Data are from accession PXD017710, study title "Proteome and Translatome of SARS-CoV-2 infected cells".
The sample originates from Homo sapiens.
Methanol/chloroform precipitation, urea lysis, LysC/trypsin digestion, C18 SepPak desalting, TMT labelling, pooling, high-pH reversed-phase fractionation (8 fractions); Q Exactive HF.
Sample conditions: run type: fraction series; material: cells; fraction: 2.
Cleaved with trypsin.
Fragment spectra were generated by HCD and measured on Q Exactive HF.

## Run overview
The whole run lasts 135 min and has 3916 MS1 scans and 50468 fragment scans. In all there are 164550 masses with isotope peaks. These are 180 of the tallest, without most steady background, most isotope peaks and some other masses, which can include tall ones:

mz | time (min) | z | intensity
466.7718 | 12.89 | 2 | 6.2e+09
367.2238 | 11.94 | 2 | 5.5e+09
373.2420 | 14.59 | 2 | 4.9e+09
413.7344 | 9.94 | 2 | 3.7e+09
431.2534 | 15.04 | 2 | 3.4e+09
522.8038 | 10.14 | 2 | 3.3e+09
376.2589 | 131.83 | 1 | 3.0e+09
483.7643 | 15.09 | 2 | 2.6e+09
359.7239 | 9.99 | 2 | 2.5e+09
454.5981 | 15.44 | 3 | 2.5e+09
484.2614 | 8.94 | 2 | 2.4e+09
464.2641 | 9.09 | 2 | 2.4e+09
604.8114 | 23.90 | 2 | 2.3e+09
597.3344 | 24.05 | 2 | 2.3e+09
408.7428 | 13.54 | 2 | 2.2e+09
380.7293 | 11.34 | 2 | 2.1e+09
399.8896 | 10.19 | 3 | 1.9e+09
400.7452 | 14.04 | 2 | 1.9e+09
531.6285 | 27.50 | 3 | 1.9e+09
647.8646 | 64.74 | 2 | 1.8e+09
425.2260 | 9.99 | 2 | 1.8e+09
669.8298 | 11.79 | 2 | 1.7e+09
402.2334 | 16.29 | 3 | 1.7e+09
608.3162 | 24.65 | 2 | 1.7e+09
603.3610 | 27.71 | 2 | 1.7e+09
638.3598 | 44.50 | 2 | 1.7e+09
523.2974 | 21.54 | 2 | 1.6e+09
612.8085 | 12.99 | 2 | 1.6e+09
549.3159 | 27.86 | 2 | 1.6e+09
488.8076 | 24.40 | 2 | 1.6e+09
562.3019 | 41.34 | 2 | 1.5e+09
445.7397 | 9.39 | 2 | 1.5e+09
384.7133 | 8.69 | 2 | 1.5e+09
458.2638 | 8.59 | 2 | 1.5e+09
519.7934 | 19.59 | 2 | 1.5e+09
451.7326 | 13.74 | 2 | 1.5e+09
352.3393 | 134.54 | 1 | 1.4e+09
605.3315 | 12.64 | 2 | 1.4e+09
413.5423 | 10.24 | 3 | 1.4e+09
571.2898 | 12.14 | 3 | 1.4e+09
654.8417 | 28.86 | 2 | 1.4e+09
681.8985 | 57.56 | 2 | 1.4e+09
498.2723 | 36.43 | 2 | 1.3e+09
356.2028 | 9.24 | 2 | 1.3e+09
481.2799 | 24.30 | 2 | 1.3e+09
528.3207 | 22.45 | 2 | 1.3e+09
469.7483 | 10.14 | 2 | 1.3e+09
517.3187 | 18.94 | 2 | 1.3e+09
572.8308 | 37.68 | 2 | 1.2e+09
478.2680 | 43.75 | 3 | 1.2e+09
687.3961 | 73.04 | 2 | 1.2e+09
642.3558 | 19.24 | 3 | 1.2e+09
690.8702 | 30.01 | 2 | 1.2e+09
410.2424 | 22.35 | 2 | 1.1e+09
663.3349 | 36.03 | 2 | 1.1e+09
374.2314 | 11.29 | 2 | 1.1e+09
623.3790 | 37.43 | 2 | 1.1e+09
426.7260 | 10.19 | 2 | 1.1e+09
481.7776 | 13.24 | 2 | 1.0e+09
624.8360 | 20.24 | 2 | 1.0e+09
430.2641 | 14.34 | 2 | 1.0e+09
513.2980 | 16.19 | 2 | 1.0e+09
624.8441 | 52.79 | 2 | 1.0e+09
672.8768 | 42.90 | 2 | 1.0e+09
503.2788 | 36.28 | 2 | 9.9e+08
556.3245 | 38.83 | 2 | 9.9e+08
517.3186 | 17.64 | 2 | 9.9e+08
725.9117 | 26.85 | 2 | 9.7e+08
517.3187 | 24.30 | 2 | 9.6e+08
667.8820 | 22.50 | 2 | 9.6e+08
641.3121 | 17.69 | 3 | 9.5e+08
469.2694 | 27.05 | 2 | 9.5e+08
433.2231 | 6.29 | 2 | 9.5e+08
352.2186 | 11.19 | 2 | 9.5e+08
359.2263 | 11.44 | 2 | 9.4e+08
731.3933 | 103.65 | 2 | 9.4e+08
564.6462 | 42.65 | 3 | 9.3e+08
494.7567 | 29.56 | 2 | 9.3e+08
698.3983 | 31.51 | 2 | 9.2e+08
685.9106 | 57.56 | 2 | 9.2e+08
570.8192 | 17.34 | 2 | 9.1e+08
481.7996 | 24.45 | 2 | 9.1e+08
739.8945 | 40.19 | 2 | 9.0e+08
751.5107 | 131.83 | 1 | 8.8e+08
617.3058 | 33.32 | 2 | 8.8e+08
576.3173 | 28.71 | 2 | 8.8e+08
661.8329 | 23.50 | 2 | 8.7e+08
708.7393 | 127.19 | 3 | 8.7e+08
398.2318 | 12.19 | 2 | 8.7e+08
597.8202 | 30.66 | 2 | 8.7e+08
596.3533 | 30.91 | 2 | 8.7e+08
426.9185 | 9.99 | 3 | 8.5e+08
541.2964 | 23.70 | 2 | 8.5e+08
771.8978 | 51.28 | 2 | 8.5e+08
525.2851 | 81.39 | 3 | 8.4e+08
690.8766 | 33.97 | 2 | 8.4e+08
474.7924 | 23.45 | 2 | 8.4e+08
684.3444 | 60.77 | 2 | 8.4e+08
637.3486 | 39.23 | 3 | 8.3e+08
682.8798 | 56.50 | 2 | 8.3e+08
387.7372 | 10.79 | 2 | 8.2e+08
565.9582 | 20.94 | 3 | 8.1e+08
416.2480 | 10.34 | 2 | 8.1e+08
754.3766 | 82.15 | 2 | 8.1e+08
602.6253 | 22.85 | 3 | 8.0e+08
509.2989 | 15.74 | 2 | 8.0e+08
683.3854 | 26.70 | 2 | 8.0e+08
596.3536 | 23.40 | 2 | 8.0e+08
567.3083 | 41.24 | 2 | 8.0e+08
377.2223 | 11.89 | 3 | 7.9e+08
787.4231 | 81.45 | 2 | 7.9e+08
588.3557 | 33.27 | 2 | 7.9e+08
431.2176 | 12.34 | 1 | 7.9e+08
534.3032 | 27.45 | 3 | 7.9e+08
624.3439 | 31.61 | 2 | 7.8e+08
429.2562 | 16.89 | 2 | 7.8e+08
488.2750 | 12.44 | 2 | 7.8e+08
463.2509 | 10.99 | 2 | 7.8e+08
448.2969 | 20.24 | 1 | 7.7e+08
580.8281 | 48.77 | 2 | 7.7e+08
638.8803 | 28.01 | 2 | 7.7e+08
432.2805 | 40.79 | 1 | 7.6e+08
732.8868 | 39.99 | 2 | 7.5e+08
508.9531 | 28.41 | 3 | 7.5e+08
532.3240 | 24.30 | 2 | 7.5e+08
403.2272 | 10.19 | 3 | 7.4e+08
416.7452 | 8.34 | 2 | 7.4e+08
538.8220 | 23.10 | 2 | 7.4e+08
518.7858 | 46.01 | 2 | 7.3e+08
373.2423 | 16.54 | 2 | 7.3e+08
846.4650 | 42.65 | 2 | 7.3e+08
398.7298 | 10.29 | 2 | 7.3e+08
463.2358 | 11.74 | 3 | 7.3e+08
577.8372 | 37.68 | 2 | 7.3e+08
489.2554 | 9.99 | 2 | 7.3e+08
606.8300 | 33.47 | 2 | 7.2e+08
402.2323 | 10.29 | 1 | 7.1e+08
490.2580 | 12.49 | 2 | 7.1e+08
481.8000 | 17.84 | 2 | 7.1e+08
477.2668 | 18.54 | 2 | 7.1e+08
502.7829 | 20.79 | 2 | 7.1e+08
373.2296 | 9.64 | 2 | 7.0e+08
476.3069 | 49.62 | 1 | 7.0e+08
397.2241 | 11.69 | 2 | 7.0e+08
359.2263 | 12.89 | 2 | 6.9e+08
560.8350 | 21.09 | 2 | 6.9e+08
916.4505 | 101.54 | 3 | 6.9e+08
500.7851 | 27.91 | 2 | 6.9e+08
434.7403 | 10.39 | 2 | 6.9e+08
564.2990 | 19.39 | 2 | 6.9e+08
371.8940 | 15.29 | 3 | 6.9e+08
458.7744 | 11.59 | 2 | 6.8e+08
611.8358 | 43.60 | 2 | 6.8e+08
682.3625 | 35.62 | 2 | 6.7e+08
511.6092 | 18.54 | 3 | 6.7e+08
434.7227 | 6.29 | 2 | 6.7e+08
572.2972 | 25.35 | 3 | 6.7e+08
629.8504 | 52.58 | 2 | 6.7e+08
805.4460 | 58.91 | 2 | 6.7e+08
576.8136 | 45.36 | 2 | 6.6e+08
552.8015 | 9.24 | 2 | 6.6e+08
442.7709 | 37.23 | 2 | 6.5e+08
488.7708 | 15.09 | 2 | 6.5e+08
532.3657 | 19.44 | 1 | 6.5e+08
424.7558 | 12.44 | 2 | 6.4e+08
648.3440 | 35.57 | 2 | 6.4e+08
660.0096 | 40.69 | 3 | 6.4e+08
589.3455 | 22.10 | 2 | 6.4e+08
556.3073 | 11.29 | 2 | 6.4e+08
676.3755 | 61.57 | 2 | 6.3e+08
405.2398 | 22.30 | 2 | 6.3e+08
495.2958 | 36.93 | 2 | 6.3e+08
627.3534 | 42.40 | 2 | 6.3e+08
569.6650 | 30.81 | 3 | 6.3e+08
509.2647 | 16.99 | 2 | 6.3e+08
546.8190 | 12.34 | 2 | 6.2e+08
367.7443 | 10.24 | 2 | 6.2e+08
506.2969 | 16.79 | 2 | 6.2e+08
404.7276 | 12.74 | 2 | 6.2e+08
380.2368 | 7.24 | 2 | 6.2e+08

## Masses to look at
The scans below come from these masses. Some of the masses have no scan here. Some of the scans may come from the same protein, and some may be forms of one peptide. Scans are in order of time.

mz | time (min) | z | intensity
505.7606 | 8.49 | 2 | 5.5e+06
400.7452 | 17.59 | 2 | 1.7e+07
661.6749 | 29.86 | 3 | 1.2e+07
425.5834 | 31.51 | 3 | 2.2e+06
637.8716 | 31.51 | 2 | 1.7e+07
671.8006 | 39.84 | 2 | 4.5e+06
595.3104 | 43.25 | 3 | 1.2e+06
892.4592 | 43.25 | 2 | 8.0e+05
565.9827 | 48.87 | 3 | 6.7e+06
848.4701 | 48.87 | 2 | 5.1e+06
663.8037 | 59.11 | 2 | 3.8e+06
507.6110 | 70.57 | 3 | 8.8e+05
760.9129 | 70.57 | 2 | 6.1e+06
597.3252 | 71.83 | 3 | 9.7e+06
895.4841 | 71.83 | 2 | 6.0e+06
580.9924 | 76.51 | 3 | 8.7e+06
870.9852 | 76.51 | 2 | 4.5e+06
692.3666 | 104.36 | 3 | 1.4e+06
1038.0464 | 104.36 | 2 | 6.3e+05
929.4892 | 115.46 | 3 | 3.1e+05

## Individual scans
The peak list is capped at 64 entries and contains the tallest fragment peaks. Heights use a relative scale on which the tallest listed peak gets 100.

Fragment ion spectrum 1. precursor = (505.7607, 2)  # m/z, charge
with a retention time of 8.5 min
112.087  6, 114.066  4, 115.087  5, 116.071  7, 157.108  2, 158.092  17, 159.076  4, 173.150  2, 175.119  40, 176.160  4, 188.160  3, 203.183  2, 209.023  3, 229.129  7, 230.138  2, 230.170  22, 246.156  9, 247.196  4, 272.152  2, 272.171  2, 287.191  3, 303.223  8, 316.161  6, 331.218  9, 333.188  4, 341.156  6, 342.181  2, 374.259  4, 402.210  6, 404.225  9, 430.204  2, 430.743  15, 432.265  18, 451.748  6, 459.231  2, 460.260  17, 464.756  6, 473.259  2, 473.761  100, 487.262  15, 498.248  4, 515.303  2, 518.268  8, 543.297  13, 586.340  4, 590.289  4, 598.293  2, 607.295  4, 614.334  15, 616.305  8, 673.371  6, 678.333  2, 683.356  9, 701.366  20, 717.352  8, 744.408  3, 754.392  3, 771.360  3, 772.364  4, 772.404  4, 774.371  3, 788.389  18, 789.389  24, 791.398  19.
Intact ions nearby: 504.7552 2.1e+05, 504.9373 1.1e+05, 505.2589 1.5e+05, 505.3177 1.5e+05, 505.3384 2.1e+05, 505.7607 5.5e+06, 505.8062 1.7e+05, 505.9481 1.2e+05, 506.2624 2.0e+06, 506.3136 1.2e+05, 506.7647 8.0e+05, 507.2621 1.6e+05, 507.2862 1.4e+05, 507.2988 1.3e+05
Likeliest peptide: (+229.16)-TEM(+15.99)ASAR
Estimated probability: 0.99
Peak annotations:
| m/z | ion |
|---|---|
| 112.087 | Imm-R-NH3 |
| 157.108 | y1-H2O |
| 158.092 | y1-NH3 |
| 175.119 | y1 |
| 229.129 | y2-NH3 |
| 230.170 | cleaved tag |
| 246.156 | y2 |
| 303.223 | a1 |
| 316.161 | y3-NH3 |
| 331.218 | b1 |
| 333.188 | y3 |
| 404.225 | y4 |
| 432.265 | a2 |
| 460.260 | b2 |
| 473.761 | precursor-CH4SO²⁺ |
| 487.262 | y5-CH4SO |
| 543.297 | b3-CH4SO |
| 607.295 | b3 |
| 614.334 | b4-CH4SO |
| 616.305 | y6-CH4SO |
| 678.333 | b4 |
| 701.366 | b5-CH4SO |
| 772.404 | b6-CH4SO |

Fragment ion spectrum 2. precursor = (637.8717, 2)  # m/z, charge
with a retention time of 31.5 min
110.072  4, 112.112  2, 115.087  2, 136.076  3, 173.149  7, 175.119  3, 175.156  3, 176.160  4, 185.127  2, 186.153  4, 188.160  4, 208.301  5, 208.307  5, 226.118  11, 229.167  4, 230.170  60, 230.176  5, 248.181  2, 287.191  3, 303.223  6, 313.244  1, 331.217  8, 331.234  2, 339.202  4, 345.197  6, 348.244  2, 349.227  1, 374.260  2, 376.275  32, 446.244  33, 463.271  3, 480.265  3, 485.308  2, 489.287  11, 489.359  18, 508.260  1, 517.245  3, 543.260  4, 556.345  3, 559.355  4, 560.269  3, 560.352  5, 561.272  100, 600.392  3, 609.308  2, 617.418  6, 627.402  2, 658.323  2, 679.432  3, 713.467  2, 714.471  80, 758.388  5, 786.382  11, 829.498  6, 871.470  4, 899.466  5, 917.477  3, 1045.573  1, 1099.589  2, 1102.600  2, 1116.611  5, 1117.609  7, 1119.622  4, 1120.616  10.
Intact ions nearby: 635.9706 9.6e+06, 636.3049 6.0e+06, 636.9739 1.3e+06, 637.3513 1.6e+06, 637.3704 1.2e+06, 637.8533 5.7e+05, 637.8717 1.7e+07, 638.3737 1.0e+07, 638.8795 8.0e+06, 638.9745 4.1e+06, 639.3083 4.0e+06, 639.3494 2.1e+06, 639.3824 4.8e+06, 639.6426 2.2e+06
Likeliest peptide: (+229.16)-TDDPQIK(+229.16)
Estimated probability: 0.85
Alternatives: (+229.16)-TDDPQLK(+229.16) (confidence 0.15)
The I/L forms fit the peaks equally well.
Peak annotations (best match):
| m/z | ion |
|---|---|
| 226.118 | internal PQ |
| 230.170 | cleaved tag |
| 303.223 | a1 |
| 331.217 | b1 |
| 339.202 | internal PQI |
| 349.227 | y4-NH3²⁺ |
| 376.275 | y1 |
| 446.244 | b2 |
| 489.359 | y2 |
| 543.260 | b3-H2O |
| 561.272 | b3 |
| 600.392 | y3-NH3 |
| 617.418 | y3 |
| 658.323 | b4 |
| 714.471 | y4 |
| 758.388 | a5 |
| 786.382 | b5 |
| 829.498 | y5 |
| 871.470 | a6 |
| 899.466 | b6 |

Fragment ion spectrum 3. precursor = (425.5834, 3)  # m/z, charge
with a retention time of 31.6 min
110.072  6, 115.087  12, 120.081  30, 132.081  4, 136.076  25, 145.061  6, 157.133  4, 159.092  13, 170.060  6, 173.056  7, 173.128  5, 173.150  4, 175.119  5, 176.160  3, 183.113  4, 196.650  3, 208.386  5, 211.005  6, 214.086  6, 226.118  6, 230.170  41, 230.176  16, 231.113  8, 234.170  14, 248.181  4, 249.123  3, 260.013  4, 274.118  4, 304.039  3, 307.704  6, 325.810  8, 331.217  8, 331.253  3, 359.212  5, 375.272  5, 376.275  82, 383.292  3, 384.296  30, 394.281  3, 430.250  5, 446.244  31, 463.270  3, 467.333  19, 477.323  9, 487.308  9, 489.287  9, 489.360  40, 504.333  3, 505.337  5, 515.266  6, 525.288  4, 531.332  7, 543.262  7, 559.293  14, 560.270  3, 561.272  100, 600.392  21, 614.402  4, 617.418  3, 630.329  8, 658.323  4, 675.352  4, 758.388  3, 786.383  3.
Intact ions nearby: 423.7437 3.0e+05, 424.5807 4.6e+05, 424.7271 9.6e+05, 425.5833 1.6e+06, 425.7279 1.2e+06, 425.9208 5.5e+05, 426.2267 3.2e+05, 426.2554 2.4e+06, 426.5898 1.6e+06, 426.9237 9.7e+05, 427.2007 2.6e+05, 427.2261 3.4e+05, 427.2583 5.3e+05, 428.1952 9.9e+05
The same neutral mass as scan 2, at another charge and at about the same time. Shared peaks include scan 2's b1, b2, b3, b4, b5, y1, y2 and y3.
Likeliest peptide: (+229.16)-TDDPQIK(+229.16)
Estimated probability: 0.85
Alternatives: (+229.16)-TDDPQLK(+229.16) (confidence 0.15)
The I/L forms fit the peaks equally well.
Peak annotations (best match):
| m/z | ion |
|---|---|
| 226.118 | internal PQ |
| 230.170 | cleaved tag |
| 331.217 | b1 |
| 376.275 | y1 |
| 446.244 | b2 |
| 489.360 | y2 |
| 543.262 | b3-H2O |
| 561.272 | b3 |
| 600.392 | y3-NH3 |
| 617.418 | y3 |
| 630.329 | a4 |
| 658.323 | b4 |
| 758.388 | a5 |
| 786.383 | b5 |

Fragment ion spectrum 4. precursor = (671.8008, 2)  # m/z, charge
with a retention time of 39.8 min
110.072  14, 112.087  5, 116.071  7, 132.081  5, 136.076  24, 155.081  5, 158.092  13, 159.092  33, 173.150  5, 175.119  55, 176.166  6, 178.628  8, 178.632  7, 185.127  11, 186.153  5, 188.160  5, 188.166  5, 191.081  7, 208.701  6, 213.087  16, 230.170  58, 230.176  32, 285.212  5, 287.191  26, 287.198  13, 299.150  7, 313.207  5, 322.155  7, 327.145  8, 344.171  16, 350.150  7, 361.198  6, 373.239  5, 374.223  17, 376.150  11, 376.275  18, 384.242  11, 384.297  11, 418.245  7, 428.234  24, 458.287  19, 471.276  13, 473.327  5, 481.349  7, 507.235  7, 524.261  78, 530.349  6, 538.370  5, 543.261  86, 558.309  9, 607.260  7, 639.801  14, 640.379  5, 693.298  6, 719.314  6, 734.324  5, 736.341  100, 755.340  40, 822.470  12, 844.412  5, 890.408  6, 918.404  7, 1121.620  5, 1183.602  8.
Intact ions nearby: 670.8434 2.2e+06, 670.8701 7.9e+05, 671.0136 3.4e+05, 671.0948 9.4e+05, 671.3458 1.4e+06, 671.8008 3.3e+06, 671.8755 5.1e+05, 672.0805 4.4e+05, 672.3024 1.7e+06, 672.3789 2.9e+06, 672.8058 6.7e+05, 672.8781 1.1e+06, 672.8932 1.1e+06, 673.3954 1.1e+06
Likeliest peptide: (+229.16)-M(+15.99)DDPDYWR
Estimated probability: 0.95
Peak annotations:
| m/z | ion |
|---|---|
| 112.087 | Imm-R-NH3 |
| 136.076 | Imm-Y |
| 158.092 | y1-NH3 |
| 159.092 | Imm-W |
| 175.119 | y1 |
| 230.170 | cleaved tag |
| 344.171 | y2-NH3 |
| 361.198 | y2 |
| 376.150 | internal PDY |
| 428.234 | b2-CH4SO |
| 507.235 | y3-NH3 |
| 524.261 | y3 |
| 543.261 | b3-CH4SO |
| 607.260 | b3 |
| 639.801 | precursor-CH4SO²⁺ |
| 719.314 | y5-NH3 |
| 736.341 | y5 |
| 755.340 | b5-CH4SO |
| 918.404 | b6-CH4SO |

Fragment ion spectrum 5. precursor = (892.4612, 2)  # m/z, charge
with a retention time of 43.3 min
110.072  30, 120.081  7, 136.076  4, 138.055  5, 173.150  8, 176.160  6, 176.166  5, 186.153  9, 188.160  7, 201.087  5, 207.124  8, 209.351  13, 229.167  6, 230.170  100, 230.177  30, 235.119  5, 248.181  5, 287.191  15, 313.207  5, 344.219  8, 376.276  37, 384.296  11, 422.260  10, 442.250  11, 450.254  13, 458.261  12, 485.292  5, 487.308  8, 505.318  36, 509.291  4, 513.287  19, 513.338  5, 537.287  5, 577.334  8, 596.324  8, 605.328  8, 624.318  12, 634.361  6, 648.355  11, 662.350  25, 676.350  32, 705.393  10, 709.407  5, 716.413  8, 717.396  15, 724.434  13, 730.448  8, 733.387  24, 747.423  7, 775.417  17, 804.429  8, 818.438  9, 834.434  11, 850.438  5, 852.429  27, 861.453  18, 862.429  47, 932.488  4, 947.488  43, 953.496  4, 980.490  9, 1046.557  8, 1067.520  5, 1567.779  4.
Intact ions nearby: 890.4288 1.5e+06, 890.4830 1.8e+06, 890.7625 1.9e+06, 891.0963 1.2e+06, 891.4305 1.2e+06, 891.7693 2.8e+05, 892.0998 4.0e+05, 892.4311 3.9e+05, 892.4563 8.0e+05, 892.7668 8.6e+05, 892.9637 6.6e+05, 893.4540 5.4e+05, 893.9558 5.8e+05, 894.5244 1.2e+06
Likeliest peptide: (+229.16)-GYSSLDQSPDEK(+229.16)
Estimated probability: 0.99
Peak annotations:
| m/z | ion |
|---|---|
| 136.076 | Imm-Y |
| 230.170 | cleaved tag |
| 287.191 | b1 |
| 376.276 | y1 |
| 422.260 | a2 |
| 450.254 | b2 |
| 487.308 | y2-H2O |
| 505.318 | y2 |
| 509.291 | a3 |
| 537.287 | b3 |
| 596.324 | a4 |
| 624.318 | b4 |
| 717.396 | y4 |
| 804.429 | y5 |
| 852.429 | b6 |
| 932.488 | y6 |
| 980.490 | b7 |
| 1067.520 | b8 |

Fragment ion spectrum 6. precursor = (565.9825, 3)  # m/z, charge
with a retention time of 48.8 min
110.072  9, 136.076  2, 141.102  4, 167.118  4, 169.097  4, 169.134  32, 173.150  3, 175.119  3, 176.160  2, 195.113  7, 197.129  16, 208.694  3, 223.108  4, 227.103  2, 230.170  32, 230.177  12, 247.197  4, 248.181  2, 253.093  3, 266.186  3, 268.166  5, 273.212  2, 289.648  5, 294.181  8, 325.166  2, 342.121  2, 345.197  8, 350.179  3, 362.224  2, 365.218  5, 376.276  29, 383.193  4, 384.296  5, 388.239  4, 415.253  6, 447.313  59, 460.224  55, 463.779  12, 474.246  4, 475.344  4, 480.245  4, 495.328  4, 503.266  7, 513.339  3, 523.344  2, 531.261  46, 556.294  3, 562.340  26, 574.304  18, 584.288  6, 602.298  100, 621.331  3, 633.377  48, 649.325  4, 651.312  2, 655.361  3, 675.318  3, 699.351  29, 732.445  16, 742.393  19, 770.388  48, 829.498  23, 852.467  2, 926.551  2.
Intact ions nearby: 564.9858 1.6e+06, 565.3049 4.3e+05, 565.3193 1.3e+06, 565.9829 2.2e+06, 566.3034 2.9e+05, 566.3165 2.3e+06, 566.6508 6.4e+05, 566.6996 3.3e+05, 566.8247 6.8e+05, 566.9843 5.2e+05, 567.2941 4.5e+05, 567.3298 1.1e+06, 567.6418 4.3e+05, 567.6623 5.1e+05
Likeliest peptide: (+229.16)-DDAAPAPPVADAK(+229.16)
Estimated probability: 0.99
Peak annotations:
| m/z | ion |
|---|---|
| 141.102 | internal AP-CO |
| 167.118 | internal PP-CO |
| 169.097 | internal AP |
| 169.134 | internal PV-CO |
| 195.113 | internal PP |
| 197.129 | internal PV |
| 230.170 | cleaved tag |
| 268.166 | internal PVA |
| 294.181 | internal PPV |
| 345.197 | b1 |
| 365.218 | internal APPV |
| 376.276 | y1 |
| 383.193 | internal PVAD |
| 415.253 | y6²⁺ |
| 447.313 | y2 |
| 460.224 | b2 |
| 463.779 | y7²⁺ |
| 480.245 | internal PPVAD |
| 503.266 | a3 |
| 531.261 | b3 |
| 562.340 | y3 |
| 574.304 | a4 |
| 584.288 | b4-H2O |
| 602.298 | b4 |
| 633.377 | y4 |
| 699.351 | b5 |
| 732.445 | y5 |
| 742.393 | a6 |
| 770.388 | b6 |
| 829.498 | y6 |
| 926.551 | y7 |

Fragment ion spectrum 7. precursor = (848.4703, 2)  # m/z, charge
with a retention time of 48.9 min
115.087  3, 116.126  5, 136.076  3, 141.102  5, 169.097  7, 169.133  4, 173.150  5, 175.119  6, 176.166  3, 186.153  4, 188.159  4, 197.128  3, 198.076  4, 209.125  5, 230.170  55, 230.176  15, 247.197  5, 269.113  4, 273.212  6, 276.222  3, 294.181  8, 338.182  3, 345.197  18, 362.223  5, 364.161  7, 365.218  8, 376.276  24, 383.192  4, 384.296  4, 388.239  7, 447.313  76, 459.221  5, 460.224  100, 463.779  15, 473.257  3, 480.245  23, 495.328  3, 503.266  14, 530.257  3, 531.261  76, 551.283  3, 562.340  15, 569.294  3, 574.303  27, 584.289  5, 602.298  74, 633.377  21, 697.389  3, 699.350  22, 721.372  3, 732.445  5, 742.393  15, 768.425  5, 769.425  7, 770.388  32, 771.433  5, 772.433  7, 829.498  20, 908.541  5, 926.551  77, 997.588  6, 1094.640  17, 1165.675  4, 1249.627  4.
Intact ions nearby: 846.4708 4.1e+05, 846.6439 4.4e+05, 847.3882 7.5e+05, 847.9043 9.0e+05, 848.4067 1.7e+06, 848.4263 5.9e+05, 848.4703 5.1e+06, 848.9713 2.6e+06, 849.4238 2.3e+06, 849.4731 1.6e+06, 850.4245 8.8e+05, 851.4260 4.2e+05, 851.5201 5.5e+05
The same neutral mass as scan 6, in a different charge state and at about the same time. The peaks in common include scan 6's y1, y2, y3, y4, y5, y6, y7 and y7²⁺.
Likeliest peptide: (+229.16)-DDAAPAPPVADAK(+229.16)
Estimated probability: 0.99
Peak annotations:
| m/z | ion |
|---|---|
| 141.102 | internal AP-CO |
| 169.097 | internal AP |
| 169.133 | internal PV-CO |
| 197.128 | internal PV |
| 230.170 | cleaved tag |
| 294.181 | internal PPV |
| 345.197 | b1 |
| 365.218 | internal APPV |
| 376.276 | y1 |
| 383.192 | internal PVAD |
| 447.313 | y2 |
| 460.224 | b2 |
| 463.779 | y7²⁺ |
| 480.245 | internal PPVAD |
| 503.266 | a3 |
| 531.261 | b3 |
| 551.283 | internal PPVADA |
| 562.340 | y3 |
| 574.303 | a4 |
| 584.289 | b4-H2O |
| 602.298 | b4 |
| 633.377 | y4 |
| 699.350 | b5 |
| 732.445 | y5 |
| 742.393 | a6 |
| 770.388 | b6 |
| 829.498 | y6 |
| 908.541 | y7-H2O |
| 926.551 | y7 |
| 997.588 | y8 |
| 1094.640 | y9 |
| 1165.675 | y10 |
| 1249.627 | b11 |

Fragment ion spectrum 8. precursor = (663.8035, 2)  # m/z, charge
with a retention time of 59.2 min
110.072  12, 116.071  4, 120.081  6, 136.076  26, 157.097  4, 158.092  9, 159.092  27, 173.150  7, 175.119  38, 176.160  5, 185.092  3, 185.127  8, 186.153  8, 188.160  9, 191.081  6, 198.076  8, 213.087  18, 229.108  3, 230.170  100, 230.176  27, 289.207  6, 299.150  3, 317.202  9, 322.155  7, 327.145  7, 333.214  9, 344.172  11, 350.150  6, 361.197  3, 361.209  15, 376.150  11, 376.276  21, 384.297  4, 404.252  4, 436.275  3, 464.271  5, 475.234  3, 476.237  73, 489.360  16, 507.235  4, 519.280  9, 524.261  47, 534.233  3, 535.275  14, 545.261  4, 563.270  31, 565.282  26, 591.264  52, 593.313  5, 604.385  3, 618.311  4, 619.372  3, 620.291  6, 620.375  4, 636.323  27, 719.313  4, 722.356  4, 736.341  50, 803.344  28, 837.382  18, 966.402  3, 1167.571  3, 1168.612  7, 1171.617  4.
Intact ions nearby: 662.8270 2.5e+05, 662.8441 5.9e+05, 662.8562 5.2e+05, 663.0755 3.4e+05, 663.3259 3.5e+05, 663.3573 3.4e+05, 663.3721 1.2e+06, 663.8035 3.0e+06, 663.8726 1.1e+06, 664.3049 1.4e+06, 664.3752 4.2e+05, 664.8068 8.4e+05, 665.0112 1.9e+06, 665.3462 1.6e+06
Against scan 4, this peptide measures about 15.99 Da lighter. Recurring here: that scan's y1, y2, y3 and y5. Moved by the same mass: scan 4's b3 to 591.264.
Likeliest peptide: (+229.16)-MDDPDYWR
Estimated probability: 0.99
Peak annotations:
| m/z | ion |
|---|---|
| 136.076 | Imm-Y |
| 158.092 | y1-NH3 |
| 159.092 | Imm-W |
| 175.119 | y1 |
| 185.092 | internal DP-CO |
| 213.087 | internal DP |
| 230.170 | cleaved tag |
| 322.155 | internal YW-CO |
| 333.214 | a1 |
| 344.172 | y2-NH3 |
| 350.150 | internal YW |
| 361.197 | y2 |
| 361.209 | b1 |
| 376.150 | internal PDY |
| 476.237 | b2 |
| 507.235 | y3-NH3 |
| 524.261 | y3 |
| 563.270 | a3 |
| 591.264 | b3 |
| 719.313 | y5-NH3 |
| 736.341 | y5 |
| 803.344 | b5 |
| 966.402 | b6 |

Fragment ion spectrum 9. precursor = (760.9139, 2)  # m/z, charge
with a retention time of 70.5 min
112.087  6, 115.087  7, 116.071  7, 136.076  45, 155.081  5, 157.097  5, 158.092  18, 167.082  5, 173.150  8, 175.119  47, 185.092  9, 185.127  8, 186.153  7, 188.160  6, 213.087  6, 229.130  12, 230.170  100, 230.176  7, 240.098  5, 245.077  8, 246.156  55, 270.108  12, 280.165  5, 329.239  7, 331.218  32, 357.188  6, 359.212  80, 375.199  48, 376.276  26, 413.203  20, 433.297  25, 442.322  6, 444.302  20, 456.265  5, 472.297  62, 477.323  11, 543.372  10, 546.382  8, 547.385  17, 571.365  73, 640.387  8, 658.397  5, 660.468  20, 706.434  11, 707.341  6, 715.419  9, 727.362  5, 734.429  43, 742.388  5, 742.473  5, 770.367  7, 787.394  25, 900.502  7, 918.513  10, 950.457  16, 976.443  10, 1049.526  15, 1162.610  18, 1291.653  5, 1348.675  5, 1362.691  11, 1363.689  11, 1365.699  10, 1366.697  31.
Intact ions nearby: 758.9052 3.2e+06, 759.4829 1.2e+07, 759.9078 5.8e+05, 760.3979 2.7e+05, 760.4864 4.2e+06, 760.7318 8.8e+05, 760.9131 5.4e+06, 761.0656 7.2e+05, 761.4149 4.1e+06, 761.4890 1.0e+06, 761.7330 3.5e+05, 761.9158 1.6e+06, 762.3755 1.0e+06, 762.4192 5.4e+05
Likeliest peptide: (+229.16)-EIVYPSIDEAR
Estimated probability: 0.99
Peak annotations:
| m/z | ion |
|---|---|
| 112.087 | Imm-R-NH3 |
| 136.076 | Imm-Y |
| 157.097 | internal PS-CO |
| 158.092 | y1-NH3 |
| 167.082 | internal PS-H2O |
| 175.119 | y1 |
| 185.092 | internal PS |
| 229.130 | y2-NH3 |
| 230.170 | cleaved tag |
| 245.077 | internal DE |
| 246.156 | y2 |
| 331.218 | a1 |
| 357.188 | y3-H2O |
| 359.212 | b1 |
| 375.199 | y3 |
| 413.203 | internal PSID |
| 444.302 | a2 |
| 472.297 | b2 |
| 543.372 | a3 |
| 571.365 | b3 |
| 706.434 | a4 |
| 734.429 | b4 |
| 770.367 | y7-NH3 |
| 787.394 | y7 |
| 900.502 | b6-H2O |
| 918.513 | b6 |
| 950.457 | y8 |
| 1049.526 | y9 |
| 1162.610 | y10 |

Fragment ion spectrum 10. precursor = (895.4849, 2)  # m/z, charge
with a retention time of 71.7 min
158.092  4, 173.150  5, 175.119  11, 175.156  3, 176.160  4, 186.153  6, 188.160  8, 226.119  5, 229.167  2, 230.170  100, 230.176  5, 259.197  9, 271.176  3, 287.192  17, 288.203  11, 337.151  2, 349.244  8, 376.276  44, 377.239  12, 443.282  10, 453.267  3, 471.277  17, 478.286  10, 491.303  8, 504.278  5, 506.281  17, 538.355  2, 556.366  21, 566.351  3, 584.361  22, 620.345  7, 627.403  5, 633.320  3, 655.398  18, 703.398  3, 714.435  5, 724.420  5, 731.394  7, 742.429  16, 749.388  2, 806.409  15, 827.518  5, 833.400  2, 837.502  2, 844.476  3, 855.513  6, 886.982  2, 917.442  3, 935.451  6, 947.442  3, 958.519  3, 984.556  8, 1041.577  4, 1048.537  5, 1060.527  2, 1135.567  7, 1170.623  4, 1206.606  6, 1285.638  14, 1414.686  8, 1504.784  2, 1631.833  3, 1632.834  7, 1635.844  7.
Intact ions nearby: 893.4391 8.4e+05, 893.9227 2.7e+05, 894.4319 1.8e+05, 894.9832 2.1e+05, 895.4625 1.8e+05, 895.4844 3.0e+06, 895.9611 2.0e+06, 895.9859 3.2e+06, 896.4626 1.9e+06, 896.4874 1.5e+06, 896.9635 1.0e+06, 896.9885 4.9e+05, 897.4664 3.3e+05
Likeliest peptide: (+229.16)-GPSLASLEGEEDK(+229.16)
Estimated probability: 0.99
Peak annotations:
| m/z | ion |
|---|---|
| 230.170 | cleaved tag |
| 259.197 | a1 |
| 287.192 | b1 |
| 376.276 | y1 |
| 443.282 | a3 |
| 453.267 | b3-H2O |
| 471.277 | b3 |
| 491.303 | y2 |
| 556.366 | a4 |
| 566.351 | b4-H2O |
| 584.361 | b4 |
| 620.345 | y3 |
| 627.403 | a5 |
| 655.398 | b5 |
| 714.435 | a6 |
| 724.420 | b6-H2O |
| 742.429 | b6 |
| 749.388 | y4 |
| 806.409 | y5 |
| 827.518 | a7 |
| 837.502 | b7-H2O |
| 855.513 | b7 |
| 917.442 | y6-H2O |
| 935.451 | y6 |
| 984.556 | b8 |
| 1041.577 | b9 |
| 1048.537 | y7 |
| 1135.567 | y8 |
| 1170.623 | b10 |
| 1206.606 | y9 |
| 1414.686 | b12 |
Probable co-eluting peptide: (+229.16)-FEPQINAEESEIR/2 at m/z 895.96, with y1 175.119, y2 288.203, y4 504.278, b2 506.281, y5 633.320, b4 731.394, y7 833.400, b5 844.476, y8 947.442, b6 958.519, y9 1060.527, y11 1285.638

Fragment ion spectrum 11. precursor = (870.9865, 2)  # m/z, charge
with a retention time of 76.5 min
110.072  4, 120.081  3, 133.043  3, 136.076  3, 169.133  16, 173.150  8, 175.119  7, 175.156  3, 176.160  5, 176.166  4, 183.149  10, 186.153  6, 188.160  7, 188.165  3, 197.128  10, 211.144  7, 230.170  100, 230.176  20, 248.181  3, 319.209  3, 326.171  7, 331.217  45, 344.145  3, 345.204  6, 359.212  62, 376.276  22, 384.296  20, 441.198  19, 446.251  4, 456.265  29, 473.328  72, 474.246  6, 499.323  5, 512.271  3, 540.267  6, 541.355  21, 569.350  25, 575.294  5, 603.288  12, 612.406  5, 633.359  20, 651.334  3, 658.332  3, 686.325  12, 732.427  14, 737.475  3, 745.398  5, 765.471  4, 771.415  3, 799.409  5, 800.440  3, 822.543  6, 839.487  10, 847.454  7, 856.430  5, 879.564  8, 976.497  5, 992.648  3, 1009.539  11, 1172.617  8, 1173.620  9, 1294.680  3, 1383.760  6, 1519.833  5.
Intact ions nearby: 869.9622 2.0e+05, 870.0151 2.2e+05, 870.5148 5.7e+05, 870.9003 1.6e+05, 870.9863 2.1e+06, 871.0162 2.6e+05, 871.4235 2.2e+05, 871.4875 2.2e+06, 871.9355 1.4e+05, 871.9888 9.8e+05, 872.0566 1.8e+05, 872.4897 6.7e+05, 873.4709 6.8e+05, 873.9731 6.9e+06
Likeliest peptide: (+229.16)-EPLPVEDVC(+57.02)PK(+229.16)
Estimated probability: 0.99
Peak annotations:
| m/z | ion |
|---|---|
| 133.043 | Imm-C(cam) |
| 169.133 | internal PV-CO |
| 183.149 | internal PL-CO |
| 197.128 | internal PV |
| 211.144 | internal PL |
| 230.170 | cleaved tag |
| 326.171 | internal PVE |
| 331.217 | a1 |
| 344.145 | internal VED |
| 359.212 | b1 |
| 376.276 | y1 |
| 441.198 | internal PVED |
| 456.265 | b2 |
| 473.328 | y2 |
| 540.267 | internal PVEDV |
| 541.355 | a3 |
| 569.350 | b3 |
| 633.359 | y3 |
| 651.334 | internal PLPVED |
| 732.427 | y4 |
| 737.475 | a5 |
| 765.471 | b5 |
| 847.454 | y5 |
| 976.497 | y6 |
| 1009.539 | b7 |
| 1172.617 | y8 |
| 1173.620 | y8 M+1 |

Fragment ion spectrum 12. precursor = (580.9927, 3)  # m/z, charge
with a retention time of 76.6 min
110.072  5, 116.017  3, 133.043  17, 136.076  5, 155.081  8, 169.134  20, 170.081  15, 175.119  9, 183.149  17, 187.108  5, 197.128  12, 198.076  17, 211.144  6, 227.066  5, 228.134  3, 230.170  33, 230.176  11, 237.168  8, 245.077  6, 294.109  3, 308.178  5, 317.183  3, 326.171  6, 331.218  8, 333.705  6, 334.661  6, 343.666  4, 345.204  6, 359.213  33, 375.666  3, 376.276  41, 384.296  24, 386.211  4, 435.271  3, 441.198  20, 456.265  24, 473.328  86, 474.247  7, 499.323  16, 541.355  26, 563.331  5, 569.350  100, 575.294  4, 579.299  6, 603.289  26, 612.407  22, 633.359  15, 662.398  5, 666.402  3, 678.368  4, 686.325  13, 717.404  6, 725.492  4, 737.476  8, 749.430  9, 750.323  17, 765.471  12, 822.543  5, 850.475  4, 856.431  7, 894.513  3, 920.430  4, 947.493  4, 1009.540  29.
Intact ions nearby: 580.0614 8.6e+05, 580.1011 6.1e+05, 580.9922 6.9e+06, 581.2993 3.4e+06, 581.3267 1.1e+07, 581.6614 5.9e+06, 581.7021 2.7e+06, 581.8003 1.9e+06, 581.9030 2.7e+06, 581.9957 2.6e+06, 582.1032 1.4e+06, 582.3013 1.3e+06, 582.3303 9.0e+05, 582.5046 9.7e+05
The same neutral mass as scan 11, in a different charge state and at about the same time. Recurring here: scan 11's b1, b2, b3, b5, b7, y1, y2 and y3.
Likeliest peptide: (+229.16)-EPLPVEDVC(+57.02)PK(+229.16)
Estimated probability: 0.99
Peak annotations:
| m/z | ion |
|---|---|
| 133.043 | Imm-C(cam) |
| 169.134 | internal PV-CO |
| 183.149 | internal PL-CO |
| 197.128 | internal PV |
| 211.144 | internal PL |
| 227.066 | internal ED-H2O |
| 230.170 | cleaved tag |
| 237.168 | y2²⁺ |
| 245.077 | internal ED |
| 317.183 | y3²⁺ |
| 326.171 | internal PVE |
| 331.218 | a1 |
| 359.213 | b1 |
| 376.276 | y1 |
| 441.198 | internal PVED |
| 456.265 | b2 |
| 473.328 | y2 |
| 541.355 | a3 |
| 569.350 | b3 |
| 633.359 | y3 |
| 666.402 | b4 |
| 737.476 | a5 |
| 765.471 | b5 |
| 894.513 | b6 |
| 1009.540 | b7 |

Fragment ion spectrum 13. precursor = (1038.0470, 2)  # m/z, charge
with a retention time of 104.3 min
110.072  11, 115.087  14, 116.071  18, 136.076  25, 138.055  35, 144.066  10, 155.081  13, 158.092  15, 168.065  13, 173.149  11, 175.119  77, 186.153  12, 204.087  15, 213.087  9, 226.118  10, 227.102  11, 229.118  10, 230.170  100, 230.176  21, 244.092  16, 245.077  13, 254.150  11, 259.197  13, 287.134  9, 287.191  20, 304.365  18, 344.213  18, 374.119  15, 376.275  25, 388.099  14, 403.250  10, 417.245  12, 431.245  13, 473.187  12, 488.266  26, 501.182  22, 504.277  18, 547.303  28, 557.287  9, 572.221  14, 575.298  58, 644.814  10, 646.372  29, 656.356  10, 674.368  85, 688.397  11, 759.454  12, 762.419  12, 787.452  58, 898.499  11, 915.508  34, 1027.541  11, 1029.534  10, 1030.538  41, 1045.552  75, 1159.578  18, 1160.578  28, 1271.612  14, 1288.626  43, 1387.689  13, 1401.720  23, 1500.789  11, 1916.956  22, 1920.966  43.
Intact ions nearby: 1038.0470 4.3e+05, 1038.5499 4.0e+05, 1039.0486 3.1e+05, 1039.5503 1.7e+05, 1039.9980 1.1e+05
Likeliest peptide: (+229.16)-GGSGSVLQDEEVLASLER
Estimated probability: 0.99
Peak annotations:
| m/z | ion |
|---|---|
| 158.092 | y1-NH3 |
| 175.119 | y1 |
| 229.118 | internal EV |
| 230.170 | cleaved tag |
| 244.092 | internal QD |
| 245.077 | internal DE |
| 259.197 | a1 |
| 287.134 | y2-NH3 |
| 287.191 | b1 |
| 344.213 | b2 |
| 374.119 | internal DEE |
| 403.250 | a3 |
| 417.245 | y3 |
| 431.245 | b3 |
| 473.187 | internal DEEV |
| 488.266 | b4 |
| 504.277 | y4 |
| 547.303 | a5 |
| 557.287 | b5-H2O |
| 575.298 | b5 |
| 646.372 | a6 |
| 656.356 | b6-H2O |
| 674.368 | b6 |
| 688.397 | y6 |
| 759.454 | a7 |
| 787.452 | b7 |
| 915.508 | b8 |
| 1027.541 | y9-H2O |
| 1029.534 | precursor-NH3²⁺ |
| 1030.538 | b9 |
| 1045.552 | y9 |
| 1159.578 | b10 |
| 1160.578 | y10 |
| 1288.626 | b11 |
| 1387.689 | b12 |
| 1401.720 | y12 |

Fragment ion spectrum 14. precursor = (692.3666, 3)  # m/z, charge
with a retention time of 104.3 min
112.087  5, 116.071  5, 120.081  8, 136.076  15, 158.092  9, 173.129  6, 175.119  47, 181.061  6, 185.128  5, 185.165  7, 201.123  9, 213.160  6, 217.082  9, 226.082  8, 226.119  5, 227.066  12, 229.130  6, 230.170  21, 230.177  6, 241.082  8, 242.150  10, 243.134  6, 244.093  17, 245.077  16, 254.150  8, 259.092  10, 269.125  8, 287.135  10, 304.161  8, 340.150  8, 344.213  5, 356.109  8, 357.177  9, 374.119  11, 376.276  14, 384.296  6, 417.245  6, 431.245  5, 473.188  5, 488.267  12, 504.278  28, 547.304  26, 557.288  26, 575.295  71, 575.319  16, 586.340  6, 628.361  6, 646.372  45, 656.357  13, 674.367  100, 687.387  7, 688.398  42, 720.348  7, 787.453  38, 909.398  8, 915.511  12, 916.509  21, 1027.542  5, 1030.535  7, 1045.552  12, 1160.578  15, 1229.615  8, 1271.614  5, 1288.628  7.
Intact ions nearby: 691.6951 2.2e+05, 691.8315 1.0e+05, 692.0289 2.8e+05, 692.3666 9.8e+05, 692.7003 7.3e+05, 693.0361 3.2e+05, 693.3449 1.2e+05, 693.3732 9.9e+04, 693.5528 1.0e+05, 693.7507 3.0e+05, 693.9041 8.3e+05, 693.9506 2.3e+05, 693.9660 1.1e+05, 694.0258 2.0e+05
The same neutral mass as scan 13, at another charge and at about the same time. Recurring here: that scan's b9, b11, y1, y3, y4, y6, y9 and y10.
Likeliest peptide: (+229.16)-GGSGSVLQDEEVLASLER
Estimated probability: 0.99
Peak annotations:
| m/z | ion |
|---|---|
| 112.087 | Imm-R-NH3 |
| 158.092 | y1-NH3 |
| 173.129 | internal SL-CO |
| 175.119 | y1 |
| 185.128 | internal LA |
| 185.165 | internal VL-CO |
| 201.123 | internal SL |
| 213.160 | internal VL |
| 217.082 | internal DE-CO |
| 227.066 | internal DE-H2O |
| 230.170 | cleaved tag |
| 241.082 | internal EE-H2O |
| 242.150 | internal LQ |
| 243.134 | internal LE |
| 244.093 | internal QD |
| 245.077 | internal DE |
| 259.092 | internal EE |
| 287.135 | y2-NH3 |
| 304.161 | y2 |
| 344.213 | b2 |
| 356.109 | internal DEE-H2O |
| 357.177 | internal LQD |
| 374.119 | internal DEE |
| 417.245 | y3 |
| 431.245 | b3 |
| 473.188 | internal DEEV |
| 488.267 | b4 |
| 504.278 | y4 |
| 547.304 | a5 |
| 557.288 | b5-H2O |
| 575.295 | b5 |
| 575.319 | y5 |
| 646.372 | a6 |
| 656.357 | b6-H2O |
| 674.367 | b6 |
| 688.398 | y6 |
| 787.453 | b7 |
| 915.511 | b8 |
| 916.509 | y8 |
| 1027.542 | y9-H2O |
| 1030.535 | b9 |
| 1045.552 | y9 |
| 1160.578 | y10 |
| 1288.628 | b11 |

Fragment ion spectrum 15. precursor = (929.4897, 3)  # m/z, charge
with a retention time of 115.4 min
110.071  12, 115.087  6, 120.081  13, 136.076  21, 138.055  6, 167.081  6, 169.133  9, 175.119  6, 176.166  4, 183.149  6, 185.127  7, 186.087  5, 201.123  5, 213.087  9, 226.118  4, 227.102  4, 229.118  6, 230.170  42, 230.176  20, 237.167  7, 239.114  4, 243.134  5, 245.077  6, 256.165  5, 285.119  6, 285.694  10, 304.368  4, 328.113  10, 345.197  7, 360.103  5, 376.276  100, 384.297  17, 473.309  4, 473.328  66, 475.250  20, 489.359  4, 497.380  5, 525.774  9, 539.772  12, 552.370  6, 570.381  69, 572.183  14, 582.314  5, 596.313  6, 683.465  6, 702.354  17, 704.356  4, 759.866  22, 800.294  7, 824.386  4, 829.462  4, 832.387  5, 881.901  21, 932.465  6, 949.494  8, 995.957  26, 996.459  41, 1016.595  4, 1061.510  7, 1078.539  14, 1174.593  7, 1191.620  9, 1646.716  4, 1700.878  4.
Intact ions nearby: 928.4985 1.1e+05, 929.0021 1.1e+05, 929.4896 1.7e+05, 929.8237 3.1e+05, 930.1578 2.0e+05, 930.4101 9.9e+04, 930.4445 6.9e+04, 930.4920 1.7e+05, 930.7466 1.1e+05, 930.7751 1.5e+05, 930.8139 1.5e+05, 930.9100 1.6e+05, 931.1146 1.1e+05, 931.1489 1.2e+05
Likeliest peptide: (+229.16)-DGYRLDEIPDDEDLDLIPPK(+229.16)
Estimated probability: 0.99
Peak annotations:
| m/z | ion |
|---|---|
| 136.076 | Imm-Y |
| 201.123 | internal LD-CO |
| 213.087 | internal PD |
| 229.118 | internal LD |
| 230.170 | cleaved tag |
| 237.167 | y2²⁺ |
| 243.134 | internal EI |
| 245.077 | internal DE |
| 285.694 | y3²⁺ |
| 328.113 | internal PDD |
| 345.197 | b1 |
| 360.103 | internal DDE |
| 376.276 | y1 |
| 473.328 | y2 |
| 475.250 | b6²⁺ |
| 539.772 | b7²⁺ |
| 552.370 | y3-H2O |
| 570.381 | y3 |
| 572.183 | internal PDDED |
| 596.313 | b8²⁺ |
| 683.465 | y4 |
| 702.354 | b10²⁺ |
| 704.356 | b4-NH3 |
| 759.866 | b11²⁺ |
| 824.386 | b12²⁺ |
| 881.901 | b13²⁺ |
| 932.465 | b6-NH3 |
| 949.494 | b6 |
| 995.957 | b15²⁺ |
| 996.459 | b15²⁺ M+1 |
| 1061.510 | b7-NH3 |
| 1078.539 | b7 |
| 1174.593 | b8-NH3 |
| 1191.620 | b8 |

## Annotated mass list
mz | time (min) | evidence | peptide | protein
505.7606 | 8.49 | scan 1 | (+229.16)-TEM(+15.99)ASAR | BOP1
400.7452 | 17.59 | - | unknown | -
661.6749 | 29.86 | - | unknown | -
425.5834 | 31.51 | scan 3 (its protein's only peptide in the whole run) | (+229.16)-TDDPQIK(+229.16) | SUMF1 (or a close relative) (rests on one peptide)
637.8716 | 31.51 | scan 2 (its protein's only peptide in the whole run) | (+229.16)-TDDPQIK(+229.16) | SUMF1 (or a close relative) (rests on one peptide)
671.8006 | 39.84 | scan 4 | (+229.16)-M(+15.99)DDPDYWR | BOP1
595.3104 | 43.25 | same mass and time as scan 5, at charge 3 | (+229.16)-GYSSLDQSPDEK(+229.16) | FAM219A
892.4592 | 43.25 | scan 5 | (+229.16)-GYSSLDQSPDEK(+229.16) | FAM219A
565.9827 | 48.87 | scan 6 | (+229.16)-DDAAPAPPVADAK(+229.16) | AKAP1
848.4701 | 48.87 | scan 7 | (+229.16)-DDAAPAPPVADAK(+229.16) | AKAP1
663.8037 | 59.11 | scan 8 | (+229.16)-MDDPDYWR | BOP1
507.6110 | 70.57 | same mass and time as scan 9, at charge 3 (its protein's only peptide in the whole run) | (+229.16)-EIVYPSIDEAR | MTMR1 (rests on one peptide)
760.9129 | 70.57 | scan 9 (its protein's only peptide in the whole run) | (+229.16)-EIVYPSIDEAR | MTMR1 (rests on one peptide)
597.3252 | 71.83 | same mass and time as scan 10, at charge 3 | (+229.16)-GPSLASLEGEEDK(+229.16) | AKAP1
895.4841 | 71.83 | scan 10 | (+229.16)-GPSLASLEGEEDK(+229.16) | AKAP1
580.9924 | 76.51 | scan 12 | (+229.16)-EPLPVEDVC(+57.02)PK(+229.16) | AKAP1
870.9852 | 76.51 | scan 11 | (+229.16)-EPLPVEDVC(+57.02)PK(+229.16) | AKAP1
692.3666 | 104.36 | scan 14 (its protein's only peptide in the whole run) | (+229.16)-GGSGSVLQDEEVLASLER | UBAP1 (rests on one peptide)
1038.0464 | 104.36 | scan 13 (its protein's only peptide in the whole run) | (+229.16)-GGSGSVLQDEEVLASLER | UBAP1 (rests on one peptide)
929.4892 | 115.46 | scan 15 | (+229.16)-DGYRLDEIPDDEDLDLIPPK(+229.16) | FAM219A

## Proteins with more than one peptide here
- Scans 1, 4 and 8: 2 peptides of Ribosome biogenesis protein BOP1 (BOP1, Q14137). These scans cover residues 111-117 and 176-183 of its 746 residues.
- Scans 5 and 15: 2 peptides of Protein FAM219A (FAM219A, Q8IW50). These scans cover residues 95-106 and 146-165 of its 185 residues.
- Scans 6, 7, 10, 11 and 12: 3 peptides of A-kinase anchor protein 1, mitochondrial (AKAP1, Q92667). These scans cover residues 56-66, 233-245 and 282-294 of its 903 residues.